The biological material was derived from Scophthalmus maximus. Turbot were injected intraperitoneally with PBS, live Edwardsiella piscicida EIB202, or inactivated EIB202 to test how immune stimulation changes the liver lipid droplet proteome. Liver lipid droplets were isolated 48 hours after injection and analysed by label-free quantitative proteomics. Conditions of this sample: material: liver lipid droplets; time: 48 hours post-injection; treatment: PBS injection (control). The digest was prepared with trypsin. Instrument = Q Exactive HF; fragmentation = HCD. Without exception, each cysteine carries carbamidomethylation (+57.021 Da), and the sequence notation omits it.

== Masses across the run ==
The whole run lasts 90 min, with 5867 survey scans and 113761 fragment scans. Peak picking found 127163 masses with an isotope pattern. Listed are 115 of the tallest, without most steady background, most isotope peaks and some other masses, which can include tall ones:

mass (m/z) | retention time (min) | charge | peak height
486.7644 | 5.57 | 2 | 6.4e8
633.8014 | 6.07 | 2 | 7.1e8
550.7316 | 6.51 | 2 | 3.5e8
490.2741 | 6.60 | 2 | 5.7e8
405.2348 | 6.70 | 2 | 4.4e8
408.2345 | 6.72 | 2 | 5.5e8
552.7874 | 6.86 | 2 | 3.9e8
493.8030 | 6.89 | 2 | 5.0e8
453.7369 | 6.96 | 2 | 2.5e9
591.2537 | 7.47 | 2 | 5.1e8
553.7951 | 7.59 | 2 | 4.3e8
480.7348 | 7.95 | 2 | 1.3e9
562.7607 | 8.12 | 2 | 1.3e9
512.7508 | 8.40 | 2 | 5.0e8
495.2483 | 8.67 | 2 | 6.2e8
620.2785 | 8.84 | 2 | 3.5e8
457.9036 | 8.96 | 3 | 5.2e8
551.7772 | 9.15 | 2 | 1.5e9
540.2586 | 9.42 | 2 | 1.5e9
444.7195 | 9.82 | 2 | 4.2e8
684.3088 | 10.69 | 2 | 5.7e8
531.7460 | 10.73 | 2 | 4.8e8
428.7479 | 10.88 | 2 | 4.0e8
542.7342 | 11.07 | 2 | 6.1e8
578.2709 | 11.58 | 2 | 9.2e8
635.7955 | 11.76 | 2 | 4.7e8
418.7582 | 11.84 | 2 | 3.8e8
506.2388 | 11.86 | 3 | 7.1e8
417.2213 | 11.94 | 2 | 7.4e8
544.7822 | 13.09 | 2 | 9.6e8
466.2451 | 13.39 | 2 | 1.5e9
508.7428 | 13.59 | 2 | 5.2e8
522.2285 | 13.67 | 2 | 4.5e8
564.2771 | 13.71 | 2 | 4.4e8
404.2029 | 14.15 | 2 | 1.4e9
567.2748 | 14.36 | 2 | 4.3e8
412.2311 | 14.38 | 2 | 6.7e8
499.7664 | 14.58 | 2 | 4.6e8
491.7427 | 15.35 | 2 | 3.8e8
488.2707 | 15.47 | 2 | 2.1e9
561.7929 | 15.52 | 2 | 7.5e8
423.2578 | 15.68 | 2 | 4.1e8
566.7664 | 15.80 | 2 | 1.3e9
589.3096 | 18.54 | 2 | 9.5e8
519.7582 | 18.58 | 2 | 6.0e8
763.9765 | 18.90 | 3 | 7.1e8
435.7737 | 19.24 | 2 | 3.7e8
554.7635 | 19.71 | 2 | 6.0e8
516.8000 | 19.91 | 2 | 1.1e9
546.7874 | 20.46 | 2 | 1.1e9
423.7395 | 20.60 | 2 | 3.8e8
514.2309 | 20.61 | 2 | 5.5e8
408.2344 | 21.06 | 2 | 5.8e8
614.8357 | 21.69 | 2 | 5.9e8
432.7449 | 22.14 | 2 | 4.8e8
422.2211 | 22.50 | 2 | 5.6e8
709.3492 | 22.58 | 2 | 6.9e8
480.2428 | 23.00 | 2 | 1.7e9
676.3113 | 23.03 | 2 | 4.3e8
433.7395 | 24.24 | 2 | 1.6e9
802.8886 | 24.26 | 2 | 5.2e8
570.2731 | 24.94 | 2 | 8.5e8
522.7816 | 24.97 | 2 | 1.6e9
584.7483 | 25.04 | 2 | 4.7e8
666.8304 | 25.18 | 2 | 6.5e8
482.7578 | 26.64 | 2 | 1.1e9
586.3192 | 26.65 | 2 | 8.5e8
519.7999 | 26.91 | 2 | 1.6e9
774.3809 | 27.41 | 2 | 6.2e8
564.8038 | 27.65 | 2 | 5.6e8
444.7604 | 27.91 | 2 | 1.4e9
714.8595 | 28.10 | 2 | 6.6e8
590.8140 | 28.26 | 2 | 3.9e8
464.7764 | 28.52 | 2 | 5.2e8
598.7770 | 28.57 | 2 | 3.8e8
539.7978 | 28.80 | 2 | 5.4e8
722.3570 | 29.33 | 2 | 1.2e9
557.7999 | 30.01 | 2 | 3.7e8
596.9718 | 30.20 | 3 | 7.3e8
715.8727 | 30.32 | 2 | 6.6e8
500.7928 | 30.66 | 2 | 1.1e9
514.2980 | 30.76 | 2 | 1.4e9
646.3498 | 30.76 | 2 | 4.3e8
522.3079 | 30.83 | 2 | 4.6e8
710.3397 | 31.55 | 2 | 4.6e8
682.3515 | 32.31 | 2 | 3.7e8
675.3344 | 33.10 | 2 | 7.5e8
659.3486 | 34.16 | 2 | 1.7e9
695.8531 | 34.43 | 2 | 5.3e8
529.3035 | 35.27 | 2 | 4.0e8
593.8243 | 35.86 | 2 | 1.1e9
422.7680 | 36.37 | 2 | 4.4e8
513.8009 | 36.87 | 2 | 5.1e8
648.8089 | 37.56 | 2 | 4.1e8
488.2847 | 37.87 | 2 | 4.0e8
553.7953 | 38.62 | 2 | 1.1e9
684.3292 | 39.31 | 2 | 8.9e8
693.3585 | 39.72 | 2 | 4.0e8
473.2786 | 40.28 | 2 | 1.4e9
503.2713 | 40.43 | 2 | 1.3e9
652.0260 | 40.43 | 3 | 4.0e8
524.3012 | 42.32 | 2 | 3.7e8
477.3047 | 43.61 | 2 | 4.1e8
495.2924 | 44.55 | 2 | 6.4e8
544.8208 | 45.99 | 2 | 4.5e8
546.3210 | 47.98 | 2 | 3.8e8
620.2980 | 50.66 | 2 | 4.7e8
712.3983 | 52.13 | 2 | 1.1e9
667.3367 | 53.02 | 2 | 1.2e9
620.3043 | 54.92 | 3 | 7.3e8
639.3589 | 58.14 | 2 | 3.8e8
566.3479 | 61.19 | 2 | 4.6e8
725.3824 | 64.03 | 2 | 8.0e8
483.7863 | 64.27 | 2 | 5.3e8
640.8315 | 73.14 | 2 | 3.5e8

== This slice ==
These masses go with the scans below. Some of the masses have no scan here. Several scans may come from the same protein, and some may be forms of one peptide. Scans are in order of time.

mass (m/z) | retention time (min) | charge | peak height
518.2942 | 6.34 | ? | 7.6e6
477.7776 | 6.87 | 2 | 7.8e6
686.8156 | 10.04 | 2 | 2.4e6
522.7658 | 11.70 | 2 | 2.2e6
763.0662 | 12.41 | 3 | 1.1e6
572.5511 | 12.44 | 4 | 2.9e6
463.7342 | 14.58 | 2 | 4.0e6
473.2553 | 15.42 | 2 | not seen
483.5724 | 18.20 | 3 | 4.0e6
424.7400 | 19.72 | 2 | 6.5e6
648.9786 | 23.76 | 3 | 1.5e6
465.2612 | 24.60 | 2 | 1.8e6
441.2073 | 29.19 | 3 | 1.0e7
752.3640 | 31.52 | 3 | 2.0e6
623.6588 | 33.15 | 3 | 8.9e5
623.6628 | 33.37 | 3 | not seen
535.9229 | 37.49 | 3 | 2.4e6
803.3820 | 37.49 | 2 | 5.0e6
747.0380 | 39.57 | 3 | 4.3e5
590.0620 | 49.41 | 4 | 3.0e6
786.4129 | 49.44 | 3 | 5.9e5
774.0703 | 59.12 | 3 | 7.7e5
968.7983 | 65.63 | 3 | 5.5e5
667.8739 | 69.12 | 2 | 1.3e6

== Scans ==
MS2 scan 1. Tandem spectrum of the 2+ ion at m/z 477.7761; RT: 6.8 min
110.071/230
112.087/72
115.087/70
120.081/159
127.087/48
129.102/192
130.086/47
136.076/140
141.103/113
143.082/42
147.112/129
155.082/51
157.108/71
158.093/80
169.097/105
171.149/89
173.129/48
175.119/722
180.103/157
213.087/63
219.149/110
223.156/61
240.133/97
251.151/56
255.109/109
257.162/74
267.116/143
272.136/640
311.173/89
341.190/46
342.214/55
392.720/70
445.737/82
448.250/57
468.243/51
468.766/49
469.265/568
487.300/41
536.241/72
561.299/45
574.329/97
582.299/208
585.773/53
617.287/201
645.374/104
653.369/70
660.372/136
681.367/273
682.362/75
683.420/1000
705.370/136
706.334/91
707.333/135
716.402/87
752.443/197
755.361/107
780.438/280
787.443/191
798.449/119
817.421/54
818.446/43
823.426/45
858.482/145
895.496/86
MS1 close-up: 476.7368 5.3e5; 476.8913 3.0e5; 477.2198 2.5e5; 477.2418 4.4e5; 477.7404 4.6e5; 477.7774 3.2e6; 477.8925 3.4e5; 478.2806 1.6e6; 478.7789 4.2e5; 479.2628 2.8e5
Fragment annotation: imm R-NH3 = 112.087 | y(1)-H2O = 157.108 | y(1)-NH3 = 158.093 | y(1) = 175.119 | DP internal = 213.087 | b(2)-NH3 = 255.109 | y(2)-NH3 = 257.162 | b(2) = 272.136 | PVN internal = 311.173 | b(6)^2+ = 341.190 | y(6)^2+ = 342.214 | prec-NH3^2+ = 469.265 | y(4) = 487.300 | b(5) = 582.299 | a(6) = 653.369 | b(6) = 681.367 | y(6) = 683.420 | a(7) = 752.443 | b(7) = 780.438 | y(7) = 798.449
Proposed peptides:
#1 RDPVNVVR (confident, 99%)

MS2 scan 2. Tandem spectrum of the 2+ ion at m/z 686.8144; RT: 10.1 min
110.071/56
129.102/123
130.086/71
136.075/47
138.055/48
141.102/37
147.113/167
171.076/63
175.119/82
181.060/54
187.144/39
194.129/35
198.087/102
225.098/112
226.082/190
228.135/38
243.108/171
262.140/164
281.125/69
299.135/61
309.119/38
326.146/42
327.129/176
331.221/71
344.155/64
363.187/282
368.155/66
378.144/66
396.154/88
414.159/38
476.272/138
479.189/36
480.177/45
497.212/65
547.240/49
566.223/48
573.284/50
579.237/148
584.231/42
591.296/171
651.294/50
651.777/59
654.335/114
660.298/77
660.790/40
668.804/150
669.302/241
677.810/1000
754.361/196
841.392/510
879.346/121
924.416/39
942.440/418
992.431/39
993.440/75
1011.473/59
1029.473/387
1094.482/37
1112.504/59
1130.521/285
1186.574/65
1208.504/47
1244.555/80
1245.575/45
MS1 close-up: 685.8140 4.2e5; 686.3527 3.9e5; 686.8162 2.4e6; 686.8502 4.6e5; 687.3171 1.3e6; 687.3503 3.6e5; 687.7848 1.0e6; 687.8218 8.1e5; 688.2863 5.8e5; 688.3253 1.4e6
Fragment annotation: y(1)-H2O = 129.102 | y(1)-NH3 = 130.086 | imm Y = 136.075 | y(1) = 147.113 | b(2)-H2O = 225.098 | b(2)-NH3 = 226.082 | b(2) = 243.108 | y(2) = 262.140 | b(3)-H2O = 326.146 | b(3)-NH3 = 327.129 | b(3) = 344.155 | y(3) = 363.187 | b(4)-NH3 = 414.159 | y(4) = 476.272 | y(5)-H2O = 573.284 | y(5) = 591.296 | prec-H2O^2+ = 677.810 | y(6) = 754.361 | y(7) = 841.392 | b(8)-H2O = 879.346 | y(8) = 942.440 | b(9)-H2O = 992.431 | y(9) = 1029.473 | y(10)-H2O = 1112.504 | y(10) = 1130.521 | b(11)-H2O = 1208.504 | y(11) = 1244.555
Proposed peptides:
#1 QNTSTSYDITDK (confident, 99%)

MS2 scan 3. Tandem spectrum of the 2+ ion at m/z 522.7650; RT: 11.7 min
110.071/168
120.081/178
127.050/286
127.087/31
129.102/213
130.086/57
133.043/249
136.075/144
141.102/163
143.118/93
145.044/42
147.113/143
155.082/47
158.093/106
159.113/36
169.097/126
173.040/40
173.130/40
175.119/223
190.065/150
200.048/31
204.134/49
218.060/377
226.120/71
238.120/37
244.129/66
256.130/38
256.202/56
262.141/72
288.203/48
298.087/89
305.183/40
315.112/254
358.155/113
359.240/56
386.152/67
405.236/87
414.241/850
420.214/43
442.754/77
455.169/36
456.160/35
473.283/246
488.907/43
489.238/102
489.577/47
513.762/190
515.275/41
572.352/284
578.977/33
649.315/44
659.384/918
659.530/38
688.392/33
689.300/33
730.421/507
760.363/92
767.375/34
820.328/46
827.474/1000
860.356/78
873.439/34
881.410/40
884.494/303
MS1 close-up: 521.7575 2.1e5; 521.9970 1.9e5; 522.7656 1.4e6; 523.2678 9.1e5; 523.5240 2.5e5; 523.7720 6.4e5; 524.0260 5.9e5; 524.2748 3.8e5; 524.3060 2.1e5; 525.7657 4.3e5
Fragment annotation: GP-CO internal = 127.087 | a(1) = 133.043 | PA-CO internal = 141.102 | GP internal = 155.082 | y(1)-NH3 = 158.093 | PA internal = 169.097 | y(1) = 175.119 | a(2) = 190.065 | b(2)-H2O = 200.048 | b(2) = 218.060 | GPA internal = 226.120 | PAS-H2O internal = 238.120 | PAS internal = 256.130 | y(2) = 288.203 | b(3) = 315.112 | a(4) = 358.155 | y(3) = 359.240 | b(4) = 386.152 | y(8)-H2O^2+ = 405.236 | y(8)^2+ = 414.241 | y(9)^2+ = 442.754 | b(5)-H2O = 455.169 | y(4) = 473.283 | prec-H2O^2+ = 513.762 | y(5) = 572.352 | y(6) = 659.384 | y(7) = 730.421 | y(8) = 827.474 | y(9) = 884.494
Proposed peptides:
#1 CGPASVNAIR (confident, 99%)

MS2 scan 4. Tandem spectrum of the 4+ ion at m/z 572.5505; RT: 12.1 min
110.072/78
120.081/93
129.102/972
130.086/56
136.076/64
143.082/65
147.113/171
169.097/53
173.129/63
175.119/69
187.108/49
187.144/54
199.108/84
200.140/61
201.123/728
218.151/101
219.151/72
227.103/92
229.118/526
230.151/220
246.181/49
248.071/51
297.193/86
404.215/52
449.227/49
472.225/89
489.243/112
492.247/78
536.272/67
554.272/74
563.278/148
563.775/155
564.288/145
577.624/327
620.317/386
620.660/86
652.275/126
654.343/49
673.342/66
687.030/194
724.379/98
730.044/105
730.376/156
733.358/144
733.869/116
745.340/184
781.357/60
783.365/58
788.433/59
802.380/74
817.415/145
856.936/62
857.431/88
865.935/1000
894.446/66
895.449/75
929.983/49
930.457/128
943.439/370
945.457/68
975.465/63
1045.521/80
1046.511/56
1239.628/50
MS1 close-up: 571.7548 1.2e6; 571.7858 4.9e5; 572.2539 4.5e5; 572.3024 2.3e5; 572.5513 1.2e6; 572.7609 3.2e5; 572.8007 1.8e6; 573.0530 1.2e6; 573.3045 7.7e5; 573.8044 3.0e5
Fragment annotation: y(1)-H2O = 129.102 | y(1)-NH3 = 130.086 | y(1) = 147.113 | PA internal = 169.097 | PT internal = 199.108 | y(2)-H2O = 200.140 | a(2) = 201.123 | y(2) = 218.151 | PE internal = 227.103 | b(2) = 229.118 | TK internal = 230.151 | PAK internal = 297.193 | y(4) = 404.215 | y(9)^2+ = 472.225 | y(14)^3+ = 489.243 | PPAPE internal = 492.247 | y(10)^2+ = 536.272 | y(11)-NH3^2+ = 563.278 | y(11)-NH3^2+ M+1 = 563.775 | y(17)^3+ = 577.624 | y(12)^2+ = 620.317 | y(20)^3+ = 687.030 | y(21)^3+ = 730.044 | y(21)^3+ M+1 = 730.376 | y(14)^2+ = 733.358 | y(7) = 745.340 | y(16)^2+ = 817.415 | y(17)-H2O^2+ = 856.936 | y(17)-NH3^2+ = 857.431 | y(17)^2+ = 865.935 | y(18)^2+ = 929.983 | y(9) = 943.439 | y(12) = 1239.628
Proposed peptides:
#1 VEVTKPPAPEPAKPTPEN[Deamidated]GEAK (probable, 95%)

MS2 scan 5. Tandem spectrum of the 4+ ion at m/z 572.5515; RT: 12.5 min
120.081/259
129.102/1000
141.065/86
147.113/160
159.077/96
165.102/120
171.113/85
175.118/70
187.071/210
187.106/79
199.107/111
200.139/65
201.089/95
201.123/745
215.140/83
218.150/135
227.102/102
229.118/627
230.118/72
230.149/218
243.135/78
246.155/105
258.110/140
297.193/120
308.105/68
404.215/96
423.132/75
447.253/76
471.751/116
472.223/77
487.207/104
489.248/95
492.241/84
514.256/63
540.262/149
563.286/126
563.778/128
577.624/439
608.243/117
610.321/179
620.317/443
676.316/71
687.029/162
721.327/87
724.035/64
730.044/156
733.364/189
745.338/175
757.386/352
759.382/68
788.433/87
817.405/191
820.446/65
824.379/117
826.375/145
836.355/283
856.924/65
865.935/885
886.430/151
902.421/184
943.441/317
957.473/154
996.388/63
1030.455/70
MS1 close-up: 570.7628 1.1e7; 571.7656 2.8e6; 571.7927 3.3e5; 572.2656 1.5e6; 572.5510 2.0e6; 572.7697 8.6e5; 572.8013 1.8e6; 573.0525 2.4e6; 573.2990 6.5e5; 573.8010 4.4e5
Same precursor as scan 4 and at about the same time. Shared peaks include scan 4's y(12)^2+, y(14)^2+, y(14)^3+, y(16)^2+, y(17)^2+, y(17)^3+, y(20)^3+ and y(21)^3+.
Fragment annotation: y(1)-H2O = 129.102 | y(1) = 147.113 | GE-CO internal = 159.077 | PT-CO internal = 171.113 | GE internal = 187.071 | PT internal = 199.107 | y(2)-H2O = 200.139 | EA internal = 201.089 | a(2) = 201.123 | y(2) = 218.150 | PE internal = 227.102 | b(2) = 229.118 | TK internal = 230.149 | GEA internal = 258.110 | PAK internal = 297.193 | y(4) = 404.215 | y(9)^2+ = 472.223 | y(14)^3+ = 489.248 | PAPEPA internal = 563.286 | y(17)^3+ = 577.624 | y(12)^2+ = 620.317 | y(13)-NH3^2+ = 676.316 | y(20)^3+ = 687.029 | y(21)^3+ = 730.044 | y(14)^2+ = 733.364 | y(7) = 745.338 | y(16)^2+ = 817.405 | y(17)-H2O^2+ = 856.924 | y(17)^2+ = 865.935 | y(9) = 943.441
Proposed peptides:
#1 VEVTKPPAPEPAKPTPEN[Deamidated]GEAK (probable, 95%)

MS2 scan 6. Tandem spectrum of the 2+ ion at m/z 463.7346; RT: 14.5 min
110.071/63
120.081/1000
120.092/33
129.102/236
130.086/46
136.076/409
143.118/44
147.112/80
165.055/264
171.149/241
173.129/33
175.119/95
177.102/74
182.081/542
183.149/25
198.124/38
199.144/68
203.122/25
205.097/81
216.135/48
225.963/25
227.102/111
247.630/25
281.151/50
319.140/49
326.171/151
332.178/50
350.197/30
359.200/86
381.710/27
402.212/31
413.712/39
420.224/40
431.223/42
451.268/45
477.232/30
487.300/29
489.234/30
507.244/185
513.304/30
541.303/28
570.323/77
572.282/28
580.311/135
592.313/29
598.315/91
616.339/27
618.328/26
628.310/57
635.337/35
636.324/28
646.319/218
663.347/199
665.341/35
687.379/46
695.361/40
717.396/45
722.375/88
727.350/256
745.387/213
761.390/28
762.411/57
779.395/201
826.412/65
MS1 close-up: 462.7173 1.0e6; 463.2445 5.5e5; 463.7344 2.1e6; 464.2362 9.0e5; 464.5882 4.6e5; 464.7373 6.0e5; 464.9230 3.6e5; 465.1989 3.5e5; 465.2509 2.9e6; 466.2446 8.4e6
Fragment annotation: imm F = 120.081 | imm Y = 136.076 | a(2) = 177.102 | y(1) = 182.081 | SK-H2O internal = 198.124 | b(2) = 205.097 | SK internal = 216.135 | PE internal = 227.102 | y(2) = 281.151 | PEV internal = 326.171 | b(4)-H2O = 402.212 | b(4) = 420.224 | y(4)-H2O = 489.234 | y(4) = 507.244 | a(6) = 618.328 | b(6)-H2O = 628.310 | y(5) = 635.337 | b(6) = 646.319 | a(7) = 717.396 | y(6) = 722.375 | b(7) = 745.387 | y(7) = 779.395
Proposed peptides:
#1 FGSKPEVY (confident, 99%)

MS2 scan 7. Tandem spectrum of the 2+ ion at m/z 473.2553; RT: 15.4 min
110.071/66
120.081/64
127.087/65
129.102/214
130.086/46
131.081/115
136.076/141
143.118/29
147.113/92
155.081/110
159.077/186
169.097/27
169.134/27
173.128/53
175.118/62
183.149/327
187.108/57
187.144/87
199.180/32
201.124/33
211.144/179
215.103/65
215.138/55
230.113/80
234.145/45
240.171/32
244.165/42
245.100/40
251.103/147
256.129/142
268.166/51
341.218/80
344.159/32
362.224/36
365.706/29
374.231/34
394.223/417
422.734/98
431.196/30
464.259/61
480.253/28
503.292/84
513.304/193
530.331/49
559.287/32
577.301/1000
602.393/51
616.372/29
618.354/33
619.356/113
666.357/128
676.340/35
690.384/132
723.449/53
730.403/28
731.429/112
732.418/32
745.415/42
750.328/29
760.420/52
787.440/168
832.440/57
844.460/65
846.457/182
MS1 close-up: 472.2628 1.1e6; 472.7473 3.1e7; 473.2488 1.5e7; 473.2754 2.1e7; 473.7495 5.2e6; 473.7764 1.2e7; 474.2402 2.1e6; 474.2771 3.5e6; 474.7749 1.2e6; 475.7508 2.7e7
Fragment annotation: GP-CO internal = 127.087 | y(1)-H2O = 129.102 | y(1)-NH3 = 130.086 | a(2) = 131.081 | y(1) = 147.113 | GP internal = 155.081 | b(2) = 159.077 | VS-H2O internal = 169.097 | PL-CO internal = 183.149 | VS internal = 187.108 | PL internal = 211.144 | y(2) = 234.145 | b(3) = 256.129 | GPL internal = 268.166 | y(7)-CH4SO^2+ = 362.224 | y(7)^2+ = 394.223 | y(8)^2+ = 422.734 | PM[Oxidation]VS internal = 431.196 | y(4) = 480.253 | y(5)-CH4SO = 513.304 | y(5)-H2O = 559.287 | y(5) = 577.301 | y(6) = 690.384 | y(7) = 787.440 | y(8) = 844.460
Proposed peptides:
#1 TGPLPM[Oxidation]VSK (confident, 99%)

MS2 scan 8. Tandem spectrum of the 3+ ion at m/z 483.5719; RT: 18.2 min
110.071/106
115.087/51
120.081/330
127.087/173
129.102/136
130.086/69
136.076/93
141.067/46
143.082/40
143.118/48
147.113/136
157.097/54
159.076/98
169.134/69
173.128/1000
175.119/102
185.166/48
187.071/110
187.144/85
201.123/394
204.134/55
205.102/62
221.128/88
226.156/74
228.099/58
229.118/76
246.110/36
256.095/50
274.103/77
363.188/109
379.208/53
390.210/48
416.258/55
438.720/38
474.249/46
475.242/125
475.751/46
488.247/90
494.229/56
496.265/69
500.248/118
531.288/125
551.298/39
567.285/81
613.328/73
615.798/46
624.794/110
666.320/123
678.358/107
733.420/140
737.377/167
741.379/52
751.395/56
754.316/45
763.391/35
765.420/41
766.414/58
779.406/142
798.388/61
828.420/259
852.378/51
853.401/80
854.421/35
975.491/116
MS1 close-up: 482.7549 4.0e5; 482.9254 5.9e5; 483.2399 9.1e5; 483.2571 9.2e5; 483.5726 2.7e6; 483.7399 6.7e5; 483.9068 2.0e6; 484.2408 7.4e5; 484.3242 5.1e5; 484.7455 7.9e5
Fragment annotation: imm H = 110.071 | imm F = 120.081 | y(1)-H2O = 129.102 | y(1)-NH3 = 130.086 | GT-H2O internal = 141.067 | y(1) = 147.113 | GT internal = 159.076 | a(2) = 173.128 | b(2) = 201.123 | LD internal = 229.118 | DGT-H2O internal = 256.095 | DGT internal = 274.103 | y(3) = 363.188 | QIH internal = 379.208 | y(8)^2+ = 488.247 | y(4) = 500.248 | y(10)^2+ = 567.285 | y(5) = 613.328 | y(11)-H2O^2+ = 615.798 | y(11)^2+ = 624.794 | y(6) = 741.379 | y(7) = 828.420 | y(8) = 975.491
Proposed peptides:
#1 SLDGTFSQIHSEK (confident, 99%)

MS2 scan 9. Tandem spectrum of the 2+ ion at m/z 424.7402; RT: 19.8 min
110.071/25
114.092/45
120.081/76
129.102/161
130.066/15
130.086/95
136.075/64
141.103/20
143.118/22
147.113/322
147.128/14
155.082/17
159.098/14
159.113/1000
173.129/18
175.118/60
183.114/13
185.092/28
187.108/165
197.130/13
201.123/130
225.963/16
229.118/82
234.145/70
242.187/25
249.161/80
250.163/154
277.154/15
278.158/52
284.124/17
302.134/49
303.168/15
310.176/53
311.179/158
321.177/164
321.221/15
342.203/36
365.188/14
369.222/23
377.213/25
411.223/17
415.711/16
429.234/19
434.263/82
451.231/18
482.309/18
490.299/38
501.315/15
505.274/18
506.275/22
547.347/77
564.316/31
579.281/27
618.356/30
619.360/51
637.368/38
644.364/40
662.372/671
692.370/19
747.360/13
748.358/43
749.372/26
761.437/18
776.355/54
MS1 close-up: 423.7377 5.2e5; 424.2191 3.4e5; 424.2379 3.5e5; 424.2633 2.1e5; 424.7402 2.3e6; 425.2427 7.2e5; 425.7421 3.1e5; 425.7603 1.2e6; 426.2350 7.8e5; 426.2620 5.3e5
Fragment annotation: y(1)-H2O = 129.102 | y(1)-NH3 = 130.086 | y(1) = 147.113 | a(2) = 159.113 | LS-CO internal = 173.129 | LS-H2O internal = 183.114 | b(2) = 187.108 | LS internal = 201.123 | DL internal = 229.118 | y(2) = 234.145 | b(3)-H2O = 284.124 | b(3) = 302.134 | y(3)-H2O = 303.168 | y(3) = 321.177 | DLL internal = 342.203 | DLLS internal = 429.234 | y(4) = 434.263 | y(5) = 547.347 | y(6)-H2O = 644.364 | y(6) = 662.372 | y(7) = 761.437
Proposed peptides:
#1 SVDLLSSK (confident, 99%)

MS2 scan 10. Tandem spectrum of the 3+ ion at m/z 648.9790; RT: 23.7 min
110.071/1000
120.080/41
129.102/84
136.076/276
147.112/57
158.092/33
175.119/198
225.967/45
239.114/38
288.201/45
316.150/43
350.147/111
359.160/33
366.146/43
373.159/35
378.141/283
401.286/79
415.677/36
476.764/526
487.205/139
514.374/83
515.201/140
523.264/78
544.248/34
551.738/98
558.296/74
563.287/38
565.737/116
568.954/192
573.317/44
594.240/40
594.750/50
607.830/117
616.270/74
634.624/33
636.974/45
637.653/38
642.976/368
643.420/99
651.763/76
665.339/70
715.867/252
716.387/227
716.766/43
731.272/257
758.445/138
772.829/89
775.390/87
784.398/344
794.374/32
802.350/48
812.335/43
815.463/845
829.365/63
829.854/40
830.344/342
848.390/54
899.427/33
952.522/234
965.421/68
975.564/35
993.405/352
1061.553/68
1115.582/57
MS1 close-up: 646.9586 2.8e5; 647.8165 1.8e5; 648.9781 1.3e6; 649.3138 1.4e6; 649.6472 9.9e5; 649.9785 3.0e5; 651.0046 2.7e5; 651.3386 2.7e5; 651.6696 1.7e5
Fragment annotation: imm H = 110.071 | imm Y = 136.076 | y(1)-NH3 = 158.092 | y(1) = 175.119 | HT internal = 239.114 | y(2) = 288.201 | TDV internal = 316.150 | a(3) = 350.147 | b(6)^2+ = 366.146 | b(3) = 378.141 | y(3) = 401.286 | b(7)^2+ = 415.677 | y(8)^2+ = 476.764 | a(4) = 487.205 | y(4) = 514.374 | b(4) = 515.201 | y(13)^3+ = 523.264 | y(9)^2+ = 558.296 | b(9)^2+ = 565.737 | y(14)^3+ = 568.954 | b(10)^2+ = 594.240 | y(10)^2+ = 607.830 | prec-H2O^3+ = 642.976 | y(5) = 643.420 | b(11)^2+ = 651.763 | y(11)^2+ = 665.339 | y(12)^2+ = 715.867 | b(6) = 731.272 | y(6) = 758.445 | b(13)^2+ = 772.829 | y(13)-H2O^2+ = 775.390 | y(13)^2+ = 784.398 | a(7) = 802.350 | b(7)-H2O = 812.335 | y(7) = 815.463 | b(14)^2+ = 829.365 | b(7) = 830.344 | y(8) = 952.522 | b(8) = 993.405 | y(9) = 1115.582
Proposed peptides:
#1 [Gln->pyro-Glu]-QEHHTDVYHGDELIIR (confident, 99%)

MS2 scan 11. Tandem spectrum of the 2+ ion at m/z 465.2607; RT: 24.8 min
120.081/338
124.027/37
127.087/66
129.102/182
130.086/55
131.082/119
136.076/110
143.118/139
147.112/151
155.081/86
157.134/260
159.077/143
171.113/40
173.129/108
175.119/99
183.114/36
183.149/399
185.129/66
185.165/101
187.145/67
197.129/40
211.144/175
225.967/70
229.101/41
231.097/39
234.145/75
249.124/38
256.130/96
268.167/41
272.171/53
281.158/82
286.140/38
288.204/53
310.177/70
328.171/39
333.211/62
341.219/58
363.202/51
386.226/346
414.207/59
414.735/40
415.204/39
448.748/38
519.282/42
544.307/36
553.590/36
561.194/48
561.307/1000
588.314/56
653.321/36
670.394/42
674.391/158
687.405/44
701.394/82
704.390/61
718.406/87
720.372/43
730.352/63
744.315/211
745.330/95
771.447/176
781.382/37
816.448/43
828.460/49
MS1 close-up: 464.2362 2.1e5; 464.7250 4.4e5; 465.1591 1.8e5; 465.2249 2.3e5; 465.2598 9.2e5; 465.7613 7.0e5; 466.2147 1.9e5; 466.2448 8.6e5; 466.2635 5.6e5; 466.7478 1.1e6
Relative to scan 7, the neutral mass is about 15.99 Da lighter. Shared peaks include scan 7's b(2), b(3), y(1) and y(2). Moved by the same mass, divided by the ion's charge: scan 7's y(5) to 561.307, y(6) to 674.391, y(7) to 771.447, y(7)^2+ to 386.226, y(8) to 828.460.
Fragment annotation: y(1)-H2O = 129.102 | y(1)-NH3 = 130.086 | a(2) = 131.082 | y(1) = 147.112 | b(2) = 159.077 | y(2) = 234.145 | b(3) = 256.130 | GPL internal = 268.167 | y(5)^2+ = 281.158 | PMV internal = 328.171 | y(3) = 333.211 | y(7)^2+ = 386.226 | y(8)^2+ = 414.735 | PMVS internal = 415.204 | y(5) = 561.307 | y(6) = 674.391 | y(7) = 771.447 | y(8) = 828.460
Proposed peptides:
#1 TGPLPMVSK (confident, 99%)

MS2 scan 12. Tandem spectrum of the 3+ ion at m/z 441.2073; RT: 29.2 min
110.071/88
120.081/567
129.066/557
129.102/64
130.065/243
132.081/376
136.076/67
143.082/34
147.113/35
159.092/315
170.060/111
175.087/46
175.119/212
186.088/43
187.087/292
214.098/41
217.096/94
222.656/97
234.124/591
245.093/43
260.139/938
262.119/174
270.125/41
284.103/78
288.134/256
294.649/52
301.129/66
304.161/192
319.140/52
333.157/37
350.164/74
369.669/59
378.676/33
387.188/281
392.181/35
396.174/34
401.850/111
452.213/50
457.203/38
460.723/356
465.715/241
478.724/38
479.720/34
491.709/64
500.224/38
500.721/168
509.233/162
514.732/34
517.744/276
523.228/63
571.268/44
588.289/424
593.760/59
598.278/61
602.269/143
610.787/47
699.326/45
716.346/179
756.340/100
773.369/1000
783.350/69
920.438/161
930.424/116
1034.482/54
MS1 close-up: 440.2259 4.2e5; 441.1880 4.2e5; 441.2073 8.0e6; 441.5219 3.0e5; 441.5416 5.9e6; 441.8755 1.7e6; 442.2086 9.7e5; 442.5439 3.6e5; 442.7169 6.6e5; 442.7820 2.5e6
Fragment annotation: imm H = 110.071 | imm F = 120.081 | imm W = 159.092 | y(1) = 175.119 | GQ internal = 186.088 | NF-CO internal = 234.124 | a(2) = 260.139 | NF internal = 262.119 | b(2)-H2O = 270.125 | b(2) = 288.134 | y(4)^2+ = 294.649 | WN internal = 301.129 | y(2) = 304.161 | NFG internal = 319.140 | FGQ internal = 333.157 | y(5)-NH3^2+ = 350.164 | y(6)-NH3^2+ = 378.676 | y(6)^2+ = 387.188 | y(7)-NH3^2+ = 452.213 | y(7)^2+ = 460.723 | b(8)-H2O^2+ = 500.721 | y(8)-NH3^2+ = 509.233 | y(8)^2+ = 517.744 | y(4)-NH3 = 571.268 | y(4) = 588.289 | y(9)-NH3^2+ = 602.269 | y(9)^2+ = 610.787 | y(5)-NH3 = 699.326 | y(5) = 716.346 | y(6)-NH3 = 756.340 | y(6) = 773.369 | y(7) = 920.438 | y(8) = 1034.482
Proposed peptides:
#1 TWNFGQFHER (confident, 99%)

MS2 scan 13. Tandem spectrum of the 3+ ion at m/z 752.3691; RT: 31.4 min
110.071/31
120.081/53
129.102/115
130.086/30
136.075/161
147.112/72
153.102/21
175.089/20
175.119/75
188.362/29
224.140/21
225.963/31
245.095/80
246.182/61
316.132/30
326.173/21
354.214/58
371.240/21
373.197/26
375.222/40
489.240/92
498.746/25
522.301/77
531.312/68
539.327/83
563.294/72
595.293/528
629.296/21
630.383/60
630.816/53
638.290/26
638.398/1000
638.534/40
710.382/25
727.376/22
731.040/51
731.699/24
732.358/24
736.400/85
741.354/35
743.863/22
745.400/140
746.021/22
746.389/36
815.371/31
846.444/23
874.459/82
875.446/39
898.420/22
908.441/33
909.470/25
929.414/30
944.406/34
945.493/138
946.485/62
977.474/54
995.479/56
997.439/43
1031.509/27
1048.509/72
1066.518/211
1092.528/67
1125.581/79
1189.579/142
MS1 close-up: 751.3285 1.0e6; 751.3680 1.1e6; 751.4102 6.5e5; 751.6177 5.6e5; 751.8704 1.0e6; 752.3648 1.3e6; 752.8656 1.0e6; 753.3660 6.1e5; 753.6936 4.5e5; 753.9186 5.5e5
Fragment annotation: imm F = 120.081 | y(1)-H2O = 129.102 | y(1)-NH3 = 130.086 | imm Y = 136.075 | y(1) = 147.112 | PM[Oxidation] internal = 245.095 | y(2) = 246.182 | APM[Oxidation] internal = 316.132 | PEV internal = 326.173 | b(7)^2+ = 373.197 | y(3) = 375.222 | b(9)-H2O^2+ = 489.240 | y(5) = 531.312 | y(11)-CH4SO^2+ = 563.294 | y(11)^2+ = 595.293 | b(6)-NH3 = 629.296 | y(6) = 630.383 | y(12)^2+ = 630.816 | b(7)-H2O = 727.376 | prec-CH4SO^3+ = 731.040 | b(7) = 745.400 | y(8) = 874.459 | b(8) = 908.441 | y(9) = 945.493 | b(9)-H2O = 977.474 | b(9) = 995.479 | b(10)-H2O = 1048.509 | b(10) = 1066.518 | y(10) = 1092.528 | y(11)-CH4SO = 1125.581 | y(11) = 1189.579
Proposed peptides:
#1 FGSKPEVYSAPM[Oxidation]AEDVGVEVK (confident, 99%)

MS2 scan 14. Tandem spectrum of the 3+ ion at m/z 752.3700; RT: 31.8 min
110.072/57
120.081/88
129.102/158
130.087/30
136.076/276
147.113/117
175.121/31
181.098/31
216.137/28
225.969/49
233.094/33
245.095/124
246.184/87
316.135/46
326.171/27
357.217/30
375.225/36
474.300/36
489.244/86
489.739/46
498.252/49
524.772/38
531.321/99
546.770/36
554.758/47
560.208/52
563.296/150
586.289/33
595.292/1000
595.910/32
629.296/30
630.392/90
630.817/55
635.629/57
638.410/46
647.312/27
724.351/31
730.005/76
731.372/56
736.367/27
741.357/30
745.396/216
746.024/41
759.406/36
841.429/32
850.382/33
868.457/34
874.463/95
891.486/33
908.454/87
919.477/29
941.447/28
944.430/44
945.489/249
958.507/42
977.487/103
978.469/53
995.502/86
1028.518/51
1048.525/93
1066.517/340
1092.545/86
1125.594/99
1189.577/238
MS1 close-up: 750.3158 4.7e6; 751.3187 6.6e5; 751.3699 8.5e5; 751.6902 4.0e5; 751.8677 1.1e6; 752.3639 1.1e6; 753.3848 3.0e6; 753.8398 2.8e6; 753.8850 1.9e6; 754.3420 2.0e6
The same precursor as scan 13 and at about the same time. Shared peaks include that scan's y(5), y(6), y(8), y(9), y(10), y(11), y(11)^2+ and y(12)^2+.
Fragment annotation: imm F = 120.081 | y(1)-H2O = 129.102 | y(1)-NH3 = 130.087 | imm Y = 136.076 | y(1) = 147.113 | SK internal = 216.137 | PM[Oxidation] internal = 245.095 | y(2) = 246.184 | APM[Oxidation] internal = 316.135 | PEV internal = 326.171 | y(3)-H2O = 357.217 | y(3) = 375.225 | y(4) = 474.300 | b(9)-H2O^2+ = 489.244 | b(9)-NH3^2+ = 489.739 | b(9)^2+ = 498.252 | b(10)-H2O^2+ = 524.772 | y(5) = 531.321 | y(10)^2+ = 546.770 | PM[Oxidation]AED internal = 560.208 | y(11)-CH4SO^2+ = 563.296 | y(11)-H2O^2+ = 586.289 | y(11)^2+ = 595.292 | b(6)-NH3 = 629.296 | y(6) = 630.392 | y(12)^2+ = 630.817 | b(12)-NH3^2+ = 647.312 | b(7) = 745.396 | y(8) = 874.463 | b(8) = 908.454 | y(9) = 945.489 | b(9)-H2O = 977.487 | b(9)-NH3 = 978.469 | b(9) = 995.502 | b(10)-H2O = 1048.525 | b(10) = 1066.517 | y(10) = 1092.545 | y(11)-CH4SO = 1125.594 | y(11) = 1189.577
Proposed peptides:
#1 FGSKPEVYSAPM[Oxidation]AEDVGVEVK (confident, 99%)

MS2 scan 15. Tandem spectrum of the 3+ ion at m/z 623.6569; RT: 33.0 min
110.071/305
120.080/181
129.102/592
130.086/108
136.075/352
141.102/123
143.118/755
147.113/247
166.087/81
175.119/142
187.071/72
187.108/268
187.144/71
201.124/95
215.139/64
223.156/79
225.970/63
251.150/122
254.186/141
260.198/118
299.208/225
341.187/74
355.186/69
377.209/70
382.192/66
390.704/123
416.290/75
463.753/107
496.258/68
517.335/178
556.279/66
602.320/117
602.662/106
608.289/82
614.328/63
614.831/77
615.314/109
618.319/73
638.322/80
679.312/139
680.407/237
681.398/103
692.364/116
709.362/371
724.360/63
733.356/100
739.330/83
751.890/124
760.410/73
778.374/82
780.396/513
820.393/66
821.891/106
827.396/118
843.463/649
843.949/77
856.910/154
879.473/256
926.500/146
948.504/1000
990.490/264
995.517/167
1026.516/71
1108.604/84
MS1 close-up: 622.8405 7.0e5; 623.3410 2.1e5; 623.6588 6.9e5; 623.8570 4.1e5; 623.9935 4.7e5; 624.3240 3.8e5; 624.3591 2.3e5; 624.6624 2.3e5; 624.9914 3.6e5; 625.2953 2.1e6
Fragment annotation: imm H = 110.071 | y(1)-H2O = 129.102 | y(1)-NH3 = 130.086 | imm Y = 136.075 | y(1) = 147.113 | y(2) = 260.198 | b(7)^2+ = 355.186 | b(8)-NH3^2+ = 382.192 | b(8)^2+ = 390.704 | y(4) = 416.290 | y(5) = 517.335 | b(6) = 638.322 | y(6) = 680.407 | b(7) = 709.362 | b(8) = 780.396 | y(7) = 843.463 | b(9) = 879.473 | y(8)-CH4SO = 926.500 | y(8) = 990.490 | b(10) = 1026.516
Proposed peptides:
#1 ATLHSQAAVM[Oxidation]YYTGVLK (confident, 99%)

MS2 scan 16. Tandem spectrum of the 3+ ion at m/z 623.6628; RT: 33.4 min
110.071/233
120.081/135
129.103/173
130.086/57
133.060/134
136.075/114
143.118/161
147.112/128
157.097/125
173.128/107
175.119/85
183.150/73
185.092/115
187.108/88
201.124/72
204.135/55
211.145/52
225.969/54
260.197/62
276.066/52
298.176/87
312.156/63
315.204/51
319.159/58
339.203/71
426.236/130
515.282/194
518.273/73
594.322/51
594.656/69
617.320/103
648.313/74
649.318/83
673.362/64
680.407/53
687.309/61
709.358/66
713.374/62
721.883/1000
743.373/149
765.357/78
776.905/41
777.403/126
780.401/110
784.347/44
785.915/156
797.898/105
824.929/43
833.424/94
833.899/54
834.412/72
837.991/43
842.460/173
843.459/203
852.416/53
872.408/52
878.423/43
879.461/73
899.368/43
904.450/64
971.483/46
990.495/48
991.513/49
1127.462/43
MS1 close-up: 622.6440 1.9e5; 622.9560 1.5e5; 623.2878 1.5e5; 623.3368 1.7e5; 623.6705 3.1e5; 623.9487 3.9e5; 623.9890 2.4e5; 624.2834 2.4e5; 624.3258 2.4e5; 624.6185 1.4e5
Same precursor as scan 15 and at about the same time. The peaks in common include scan 15's b(7), b(8), b(9), y(1), y(2), y(6), y(7) and y(8).
Fragment annotation: imm H = 110.071 | y(1)-H2O = 129.103 | y(1)-NH3 = 130.086 | imm Y = 136.075 | y(1) = 147.112 | y(2) = 260.197 | y(6) = 680.407 | b(7) = 709.358 | b(8) = 780.401 | y(7) = 843.459 | b(9) = 879.461 | y(8) = 990.495
Proposed peptides:
#1 ATLHSQAAVM[Oxidation]YYTGVLK (probable, 90%)
Further peaks fit a co-eluting peptide: DCNCLHVVEPMPVDGK, charge 3, m/z 623.95; its peaks: y(2) = 204.135 | b(2) = 276.066 | y(3) = 319.159 | y(5) = 515.282 | y(7) = 743.373 | y(9) = 971.483 | b(9) = 1127.462

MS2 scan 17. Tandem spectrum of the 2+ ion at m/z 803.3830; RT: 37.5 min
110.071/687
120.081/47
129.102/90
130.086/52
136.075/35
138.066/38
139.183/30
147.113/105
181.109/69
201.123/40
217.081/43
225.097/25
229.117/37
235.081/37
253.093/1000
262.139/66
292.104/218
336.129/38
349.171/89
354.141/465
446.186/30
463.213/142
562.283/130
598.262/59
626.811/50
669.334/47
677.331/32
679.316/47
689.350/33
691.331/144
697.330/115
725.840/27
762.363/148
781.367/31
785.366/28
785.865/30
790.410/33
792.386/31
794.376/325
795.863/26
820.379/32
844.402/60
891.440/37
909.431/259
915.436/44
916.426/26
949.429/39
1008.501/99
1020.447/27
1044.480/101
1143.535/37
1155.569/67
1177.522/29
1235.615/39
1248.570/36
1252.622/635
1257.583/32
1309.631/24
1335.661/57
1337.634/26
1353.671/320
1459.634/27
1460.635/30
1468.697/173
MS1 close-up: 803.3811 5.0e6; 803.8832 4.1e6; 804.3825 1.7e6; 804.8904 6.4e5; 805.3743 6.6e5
Fragment annotation: imm H = 110.071 | imm F = 120.081 | y(1)-H2O = 129.102 | y(1)-NH3 = 130.086 | y(1) = 147.113 | EV-CO internal = 201.123 | DT internal = 217.081 | a(2) = 225.097 | EV internal = 229.117 | b(2)-H2O = 235.081 | b(2) = 253.093 | y(2) = 262.139 | b(3)-H2O = 336.129 | y(3) = 349.171 | b(3) = 354.141 | y(4)-NH3 = 446.186 | y(4) = 463.213 | y(5) = 562.283 | b(5) = 598.262 | y(11)^2+ = 626.811 | a(6) = 669.334 | b(6)-H2O = 679.316 | y(6) = 691.331 | b(6) = 697.330 | y(13)-H2O^2+ = 725.840 | y(7) = 762.363 | prec-H2O^2+ = 794.376 | b(7) = 844.402 | y(8) = 909.431 | b(8) = 915.436 | y(9) = 1008.501 | b(9) = 1044.480 | y(10) = 1155.569 | y(11) = 1252.622 | b(11) = 1257.583 | y(12)-H2O = 1335.661 | y(12) = 1353.671 | y(13) = 1468.697
Proposed peptides:
#1 HDTPFVFAEVNSDK (confident, 99%)

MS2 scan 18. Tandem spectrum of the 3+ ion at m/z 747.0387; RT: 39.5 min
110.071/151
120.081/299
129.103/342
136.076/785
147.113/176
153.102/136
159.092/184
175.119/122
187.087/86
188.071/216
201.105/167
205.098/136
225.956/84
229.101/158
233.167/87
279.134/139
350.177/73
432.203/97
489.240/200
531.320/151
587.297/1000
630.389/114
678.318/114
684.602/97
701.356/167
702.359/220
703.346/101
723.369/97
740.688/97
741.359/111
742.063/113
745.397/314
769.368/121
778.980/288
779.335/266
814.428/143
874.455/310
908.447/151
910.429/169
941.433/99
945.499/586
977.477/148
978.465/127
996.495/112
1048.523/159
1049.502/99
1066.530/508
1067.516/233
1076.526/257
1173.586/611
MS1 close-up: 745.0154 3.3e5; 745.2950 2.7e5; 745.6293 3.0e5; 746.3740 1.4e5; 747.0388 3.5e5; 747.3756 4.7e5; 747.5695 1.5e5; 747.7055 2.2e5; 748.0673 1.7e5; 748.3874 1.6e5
Against scan 13, the neutral mass is about 15.99 Da lighter. Recurring here: that scan's b(7), b(8), b(10), y(1), y(5), y(6), y(8) and y(9). Shifted by that mass, divided by the ion's charge: that scan's y(10) to 1076.526, y(11) to 1173.586, y(11)^2+ to 587.297.
Fragment annotation: imm F = 120.081 | y(1)-H2O = 129.103 | imm Y = 136.076 | y(1) = 147.113 | b(2)-H2O = 187.087 | PM-CO internal = 201.105 | b(2) = 205.098 | PM internal = 229.101 | b(9)-H2O^2+ = 489.240 | y(5) = 531.320 | y(11)^2+ = 587.297 | y(6) = 630.389 | prec-NH3^3+ = 741.359 | b(7) = 745.397 | y(8) = 874.455 | b(8) = 908.447 | y(17)^2+ = 910.429 | y(9) = 945.499 | b(9)-H2O = 977.477 | b(9)-NH3 = 978.465 | b(10)-H2O = 1048.523 | b(10)-NH3 = 1049.502 | b(10) = 1066.530 | y(10) = 1076.526 | y(11) = 1173.586
Proposed peptides:
#1 FGSKPEVYSAPMAEDVGVEVK (confident, 99%)

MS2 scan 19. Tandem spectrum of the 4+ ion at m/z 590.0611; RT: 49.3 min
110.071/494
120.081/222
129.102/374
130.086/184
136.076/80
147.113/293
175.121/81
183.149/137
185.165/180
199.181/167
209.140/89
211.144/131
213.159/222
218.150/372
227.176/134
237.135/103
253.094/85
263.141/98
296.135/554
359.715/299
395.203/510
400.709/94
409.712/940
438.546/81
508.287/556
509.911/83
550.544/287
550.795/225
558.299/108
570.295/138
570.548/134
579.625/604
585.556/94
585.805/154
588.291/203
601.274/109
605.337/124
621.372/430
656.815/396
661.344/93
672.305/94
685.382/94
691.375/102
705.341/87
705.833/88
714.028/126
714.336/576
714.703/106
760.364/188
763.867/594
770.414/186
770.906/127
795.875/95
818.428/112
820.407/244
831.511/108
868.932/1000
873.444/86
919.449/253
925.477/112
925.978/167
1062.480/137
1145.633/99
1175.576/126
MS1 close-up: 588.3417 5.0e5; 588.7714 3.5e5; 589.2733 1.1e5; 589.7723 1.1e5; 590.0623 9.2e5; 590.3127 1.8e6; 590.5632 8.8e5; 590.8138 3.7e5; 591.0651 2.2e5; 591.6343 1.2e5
Fragment annotation: imm H = 110.071 | y(1)-H2O = 129.102 | y(1)-NH3 = 130.086 | y(1) = 147.113 | IP-CO internal = 183.149 | VI-CO internal = 185.165 | II-CO internal = 199.181 | HV-CO internal = 209.140 | IP internal = 211.144 | VI internal = 213.159 | y(2) = 218.150 | II internal = 227.176 | HV internal = 237.135 | DH internal = 253.094 | b(3) = 296.135 | b(7)^2+ = 359.715 | b(4) = 395.203 | y(6)-H2O^2+ = 400.709 | y(6)^2+ = 409.712 | b(5) = 508.287 | y(18)^4+ = 550.544 | y(18)^4+ M+1 = 550.795 | y(14)^3+ = 579.625 | prec-H2O^4+ = 585.556 | prec-NH3^4+ = 585.805 | y(9)^2+ = 588.291 | ERWE internal = 601.274 | b(6) = 621.372 | y(10)^2+ = 656.815 | b(18)^3+ = 714.028 | y(11)^2+ = 714.336 | y(12)^2+ = 763.867 | b(14)^2+ = 770.414 | y(6) = 818.428 | y(13)^2+ = 820.407 | b(8) = 831.511 | y(14)^2+ = 868.932 | y(15)^2+ = 925.477 | y(15)^2+ M+1 = 925.978 | y(8) = 1062.480 | y(9) = 1175.576
Proposed peptides:
#1 GTHVIIPLVDHLEDERWEAK (confident, 99%)

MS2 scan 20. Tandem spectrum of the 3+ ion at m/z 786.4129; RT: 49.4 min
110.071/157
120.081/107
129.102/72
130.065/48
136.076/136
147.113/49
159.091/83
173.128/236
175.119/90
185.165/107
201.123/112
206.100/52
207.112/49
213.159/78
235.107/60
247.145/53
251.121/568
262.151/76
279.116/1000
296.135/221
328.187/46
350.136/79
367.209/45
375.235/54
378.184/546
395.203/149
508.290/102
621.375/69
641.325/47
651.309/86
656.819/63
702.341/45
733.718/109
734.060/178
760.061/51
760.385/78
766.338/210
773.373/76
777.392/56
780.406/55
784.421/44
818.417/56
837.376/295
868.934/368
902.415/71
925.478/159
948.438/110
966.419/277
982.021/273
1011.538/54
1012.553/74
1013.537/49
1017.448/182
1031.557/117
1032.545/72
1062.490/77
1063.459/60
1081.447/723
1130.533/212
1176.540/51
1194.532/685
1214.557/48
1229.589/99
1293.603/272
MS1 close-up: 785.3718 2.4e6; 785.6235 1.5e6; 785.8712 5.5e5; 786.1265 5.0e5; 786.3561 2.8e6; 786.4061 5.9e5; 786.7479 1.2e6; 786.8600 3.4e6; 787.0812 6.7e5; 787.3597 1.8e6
The same neutral mass as scan 19, in a different charge state and at about the same time. The peaks in common include that scan's b(5), b(6), y(1), y(6), y(8), y(10)^2+, y(14)^2+ and y(15)^2+.
Fragment annotation: imm H = 110.071 | y(1)-H2O = 129.102 | y(1) = 147.113 | imm W = 159.091 | y(2)-NH3 = 201.123 | b(3) = 296.135 | LVD internal = 328.187 | a(4) = 367.209 | b(4) = 395.203 | b(5) = 508.290 | b(6) = 621.375 | y(10)^2+ = 656.819 | prec-H2O^3+ = 780.406 | y(6) = 818.417 | y(14)^2+ = 868.934 | y(15)^2+ = 925.478 | y(16)^2+ = 982.021 | y(17)^2+ = 1031.557 | y(8) = 1062.490
Proposed peptides:
#1 GTHVIIPLVDHLEDERWEAK (probable, 90%)
Further peaks fit a co-eluting peptide: MFVLDEADEM[Oxidation]LSR, charge 2, m/z 786.36; its peaks: y(1) = 175.119 | y(2) = 262.151 | b(2) = 279.116 | y(3) = 375.235 | b(3) = 378.184 | y(6) = 766.338 | y(7) = 837.376 | y(8) = 966.419 | y(9) = 1081.447 | y(10) = 1194.532 | y(11) = 1293.603

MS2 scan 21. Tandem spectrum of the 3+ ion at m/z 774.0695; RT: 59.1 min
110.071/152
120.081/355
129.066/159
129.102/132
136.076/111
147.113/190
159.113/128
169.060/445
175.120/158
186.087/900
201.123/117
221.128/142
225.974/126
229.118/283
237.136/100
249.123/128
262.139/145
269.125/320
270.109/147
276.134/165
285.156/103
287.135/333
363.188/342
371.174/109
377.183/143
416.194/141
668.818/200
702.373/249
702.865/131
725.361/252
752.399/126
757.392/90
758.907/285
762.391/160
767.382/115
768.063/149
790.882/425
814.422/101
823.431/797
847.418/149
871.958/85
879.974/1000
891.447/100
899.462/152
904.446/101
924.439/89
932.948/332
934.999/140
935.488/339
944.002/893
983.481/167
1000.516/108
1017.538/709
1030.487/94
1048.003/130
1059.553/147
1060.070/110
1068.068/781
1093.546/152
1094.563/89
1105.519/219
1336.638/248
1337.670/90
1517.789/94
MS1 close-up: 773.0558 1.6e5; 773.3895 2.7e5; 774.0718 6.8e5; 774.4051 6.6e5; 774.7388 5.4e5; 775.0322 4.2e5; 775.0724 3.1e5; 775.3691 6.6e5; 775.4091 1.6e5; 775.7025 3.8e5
Fragment annotation: imm F = 120.081 | y(1)-H2O = 129.102 | y(1) = 147.113 | b(2)-NH3 = 169.060 | b(2) = 186.087 | VT internal = 201.123 | TF-CO internal = 221.128 | TF internal = 249.123 | y(2) = 262.139 | b(3)-H2O = 269.125 | b(3)-NH3 = 270.109 | FQ internal = 276.134 | NAV internal = 285.156 | b(3) = 287.135 | y(3) = 363.188 | QTF internal = 377.183 | b(4)-H2O = 416.194 | y(12)^2+ = 702.373 | y(13)^2+ = 758.907 | prec-H2O^3+ = 768.063 | y(14)-H2O^2+ = 814.422 | y(14)^2+ = 823.431 | y(15)^2+ = 879.974 | b(8)-H2O = 899.462 | y(16)-H2O^2+ = 934.999 | y(16)-NH3^2+ = 935.488 | y(16)^2+ = 944.002 | y(17)^2+ = 1017.538 | y(18)-NH3^2+ = 1059.553 | y(18)^2+ = 1068.068
Proposed peptides:
#1 GQTFQIELELNRPFNAVTDK (confident, 99%)

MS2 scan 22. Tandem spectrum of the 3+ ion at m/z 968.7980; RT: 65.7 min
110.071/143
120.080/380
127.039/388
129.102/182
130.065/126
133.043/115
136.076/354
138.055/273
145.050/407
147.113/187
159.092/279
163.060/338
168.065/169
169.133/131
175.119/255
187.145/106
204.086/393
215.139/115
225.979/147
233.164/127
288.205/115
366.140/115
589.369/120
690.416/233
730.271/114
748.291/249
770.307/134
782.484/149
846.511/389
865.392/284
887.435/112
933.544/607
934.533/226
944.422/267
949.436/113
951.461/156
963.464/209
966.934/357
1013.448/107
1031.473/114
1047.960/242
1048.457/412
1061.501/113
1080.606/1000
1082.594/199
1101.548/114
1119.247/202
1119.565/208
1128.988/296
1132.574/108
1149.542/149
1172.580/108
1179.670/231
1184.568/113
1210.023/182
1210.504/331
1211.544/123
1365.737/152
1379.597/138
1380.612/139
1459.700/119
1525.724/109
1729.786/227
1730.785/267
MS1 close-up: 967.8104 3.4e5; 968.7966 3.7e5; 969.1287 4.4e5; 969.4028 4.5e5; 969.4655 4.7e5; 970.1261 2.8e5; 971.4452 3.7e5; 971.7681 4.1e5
Fragment annotation: imm H = 110.071 | imm F = 120.080 | imm C(cam) = 133.043 | imm Y = 136.076 | imm W = 159.092 | y(1) = 175.119 | y(2) = 288.205 | y(5) = 589.369 | y(6) = 690.416 | b(7)-H2O = 730.271 | b(7) = 748.291 | b(14)^2+ = 770.307 | y(8) = 846.511 | y(9) = 933.544 | b(9) = 944.422 | b(10)-H2O = 1013.448 | y(10) = 1080.606 | y(21)-NH3^2+ = 1149.542 | y(11) = 1179.670 | y(12) = 1365.737 | b(13) = 1379.597 | b(13) M+1 = 1380.612
Proposed peptides:
#1 YHSSDGTPVSYGQCWVFSGVTTTVLR (probable, 90%)

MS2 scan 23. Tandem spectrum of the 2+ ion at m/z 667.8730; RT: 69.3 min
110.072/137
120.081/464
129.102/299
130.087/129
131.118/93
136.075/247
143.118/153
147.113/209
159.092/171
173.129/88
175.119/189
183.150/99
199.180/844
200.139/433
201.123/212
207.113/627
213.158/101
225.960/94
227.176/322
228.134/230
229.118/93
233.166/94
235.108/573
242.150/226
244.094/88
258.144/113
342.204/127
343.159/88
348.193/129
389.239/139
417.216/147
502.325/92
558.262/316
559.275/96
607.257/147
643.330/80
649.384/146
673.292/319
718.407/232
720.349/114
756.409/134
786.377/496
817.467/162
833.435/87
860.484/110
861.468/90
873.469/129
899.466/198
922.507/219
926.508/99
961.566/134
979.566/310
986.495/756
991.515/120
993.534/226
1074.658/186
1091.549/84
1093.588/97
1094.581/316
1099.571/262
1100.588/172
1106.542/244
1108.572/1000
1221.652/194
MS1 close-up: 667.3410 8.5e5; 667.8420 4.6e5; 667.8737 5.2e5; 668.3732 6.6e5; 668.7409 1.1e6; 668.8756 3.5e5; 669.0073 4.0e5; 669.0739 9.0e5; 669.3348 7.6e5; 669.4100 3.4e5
Fragment annotation: imm F = 120.081 | y(1)-H2O = 129.102 | y(1)-NH3 = 130.087 | y(1) = 147.113 | a(2) = 199.180 | b(2) = 227.176 | y(2)-H2O = 258.144 | b(3) = 342.204 | y(3) = 389.239 | y(4) = 502.325 | y(5) = 649.384 | y(7) = 922.507 | y(8) = 993.534 | y(9)-NH3 = 1091.549 | y(9) = 1108.572 | y(10) = 1221.652
Proposed peptides:
#1 ILDACLFILEK (confident, 99%)

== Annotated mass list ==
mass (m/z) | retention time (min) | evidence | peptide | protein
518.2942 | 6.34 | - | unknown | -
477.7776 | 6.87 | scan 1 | RDPVNVVR | Protein-glutamine gamma-glutamyltransferase K (A0A6A4TXZ9)
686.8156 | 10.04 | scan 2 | QNTSTSYDITDK | Protein-glutamine gamma-glutamyltransferase K (A0A6A4TXZ9)
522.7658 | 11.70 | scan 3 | CGPASVNAIR | Protein-glutamine gamma-glutamyltransferase K (A0A6A4TXZ9)
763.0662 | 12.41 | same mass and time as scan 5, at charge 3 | VEVTKPPAPEPAKPTPEN[Deamidated]GEAK | Protein-glutamine gamma-glutamyltransferase K (A0A6A4TXZ9)
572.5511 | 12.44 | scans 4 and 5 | VEVTKPPAPEPAKPTPEN[Deamidated]GEAK | Protein-glutamine gamma-glutamyltransferase K (A0A6A4TXZ9)
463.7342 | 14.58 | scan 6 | FGSKPEVY | Protein-glutamine gamma-glutamyltransferase K (A0A6A4TXZ9)
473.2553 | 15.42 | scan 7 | TGPLPM[Oxidation]VSK | Protein-glutamine gamma-glutamyltransferase K (A0A6A4TXZ9)
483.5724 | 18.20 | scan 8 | SLDGTFSQIHSEK | Protein-glutamine gamma-glutamyltransferase K (A0A6A4TXZ9)
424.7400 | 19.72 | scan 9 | SVDLLSSK | Protein-glutamine gamma-glutamyltransferase K (A0A6A4TXZ9)
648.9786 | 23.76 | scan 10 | [Gln->pyro-Glu]-QEHHTDVYHGDELIIR | Protein-glutamine gamma-glutamyltransferase K (A0A6A4TXZ9)
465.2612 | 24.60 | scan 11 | TGPLPMVSK | Protein-glutamine gamma-glutamyltransferase K (A0A6A4TXZ9)
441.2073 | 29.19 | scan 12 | TWNFGQFHER | Protein-glutamine gamma-glutamyltransferase K (A0A6A4TXZ9)
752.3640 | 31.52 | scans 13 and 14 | FGSKPEVYSAPM[Oxidation]AEDVGVEVK | Protein-glutamine gamma-glutamyltransferase K (A0A6A4TXZ9)
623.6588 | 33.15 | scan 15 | ATLHSQAAVM[Oxidation]YYTGVLK | Protein-glutamine gamma-glutamyltransferase K (A0A6A4TXZ9)
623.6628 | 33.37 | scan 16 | ATLHSQAAVM[Oxidation]YYTGVLK | Protein-glutamine gamma-glutamyltransferase K (A0A6A4TXZ9)
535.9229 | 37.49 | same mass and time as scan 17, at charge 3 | HDTPFVFAEVNSDK | Protein-glutamine gamma-glutamyltransferase K (A0A6A4TXZ9)
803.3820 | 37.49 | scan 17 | HDTPFVFAEVNSDK | Protein-glutamine gamma-glutamyltransferase K (A0A6A4TXZ9)
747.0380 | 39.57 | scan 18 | FGSKPEVYSAPMAEDVGVEVK | Protein-glutamine gamma-glutamyltransferase K (A0A6A4TXZ9)
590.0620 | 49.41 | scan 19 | GTHVIIPLVDHLEDERWEAK | Protein-glutamine gamma-glutamyltransferase K (A0A6A4TXZ9)
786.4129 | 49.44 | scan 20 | GTHVIIPLVDHLEDERWEAK | Protein-glutamine gamma-glutamyltransferase K (A0A6A4TXZ9)
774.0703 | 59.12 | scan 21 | GQTFQIELELNRPFNAVTDK | Protein-glutamine gamma-glutamyltransferase K (A0A6A4TXZ9)
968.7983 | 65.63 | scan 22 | YHSSDGTPVSYGQCWVFSGVTTTVLR | Protein-glutamine gamma-glutamyltransferase K (A0A6A4TXZ9)
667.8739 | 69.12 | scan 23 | ILDACLFILEK | Protein-glutamine gamma-glutamyltransferase K (A0A6A4TXZ9)

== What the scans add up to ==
- Scans 1, 2, 3, 4, 5, 6, 7, 8, 9, 10, 11, 12, 13, 14, 15, 16, 17, 18, 19, 20, 21, 22 and 23: 17 peptides of Protein-glutamine gamma-glutamyltransferase K (F2P81_000994, A0A6A4TXZ9). These scans cover residues 67-100, 111-118, 124-139, 141-160, 167-195, 286-306, 315-322, 364-389, 472-481, 489-502, 508-520, 563-583 and 611-627 of its 790 residues.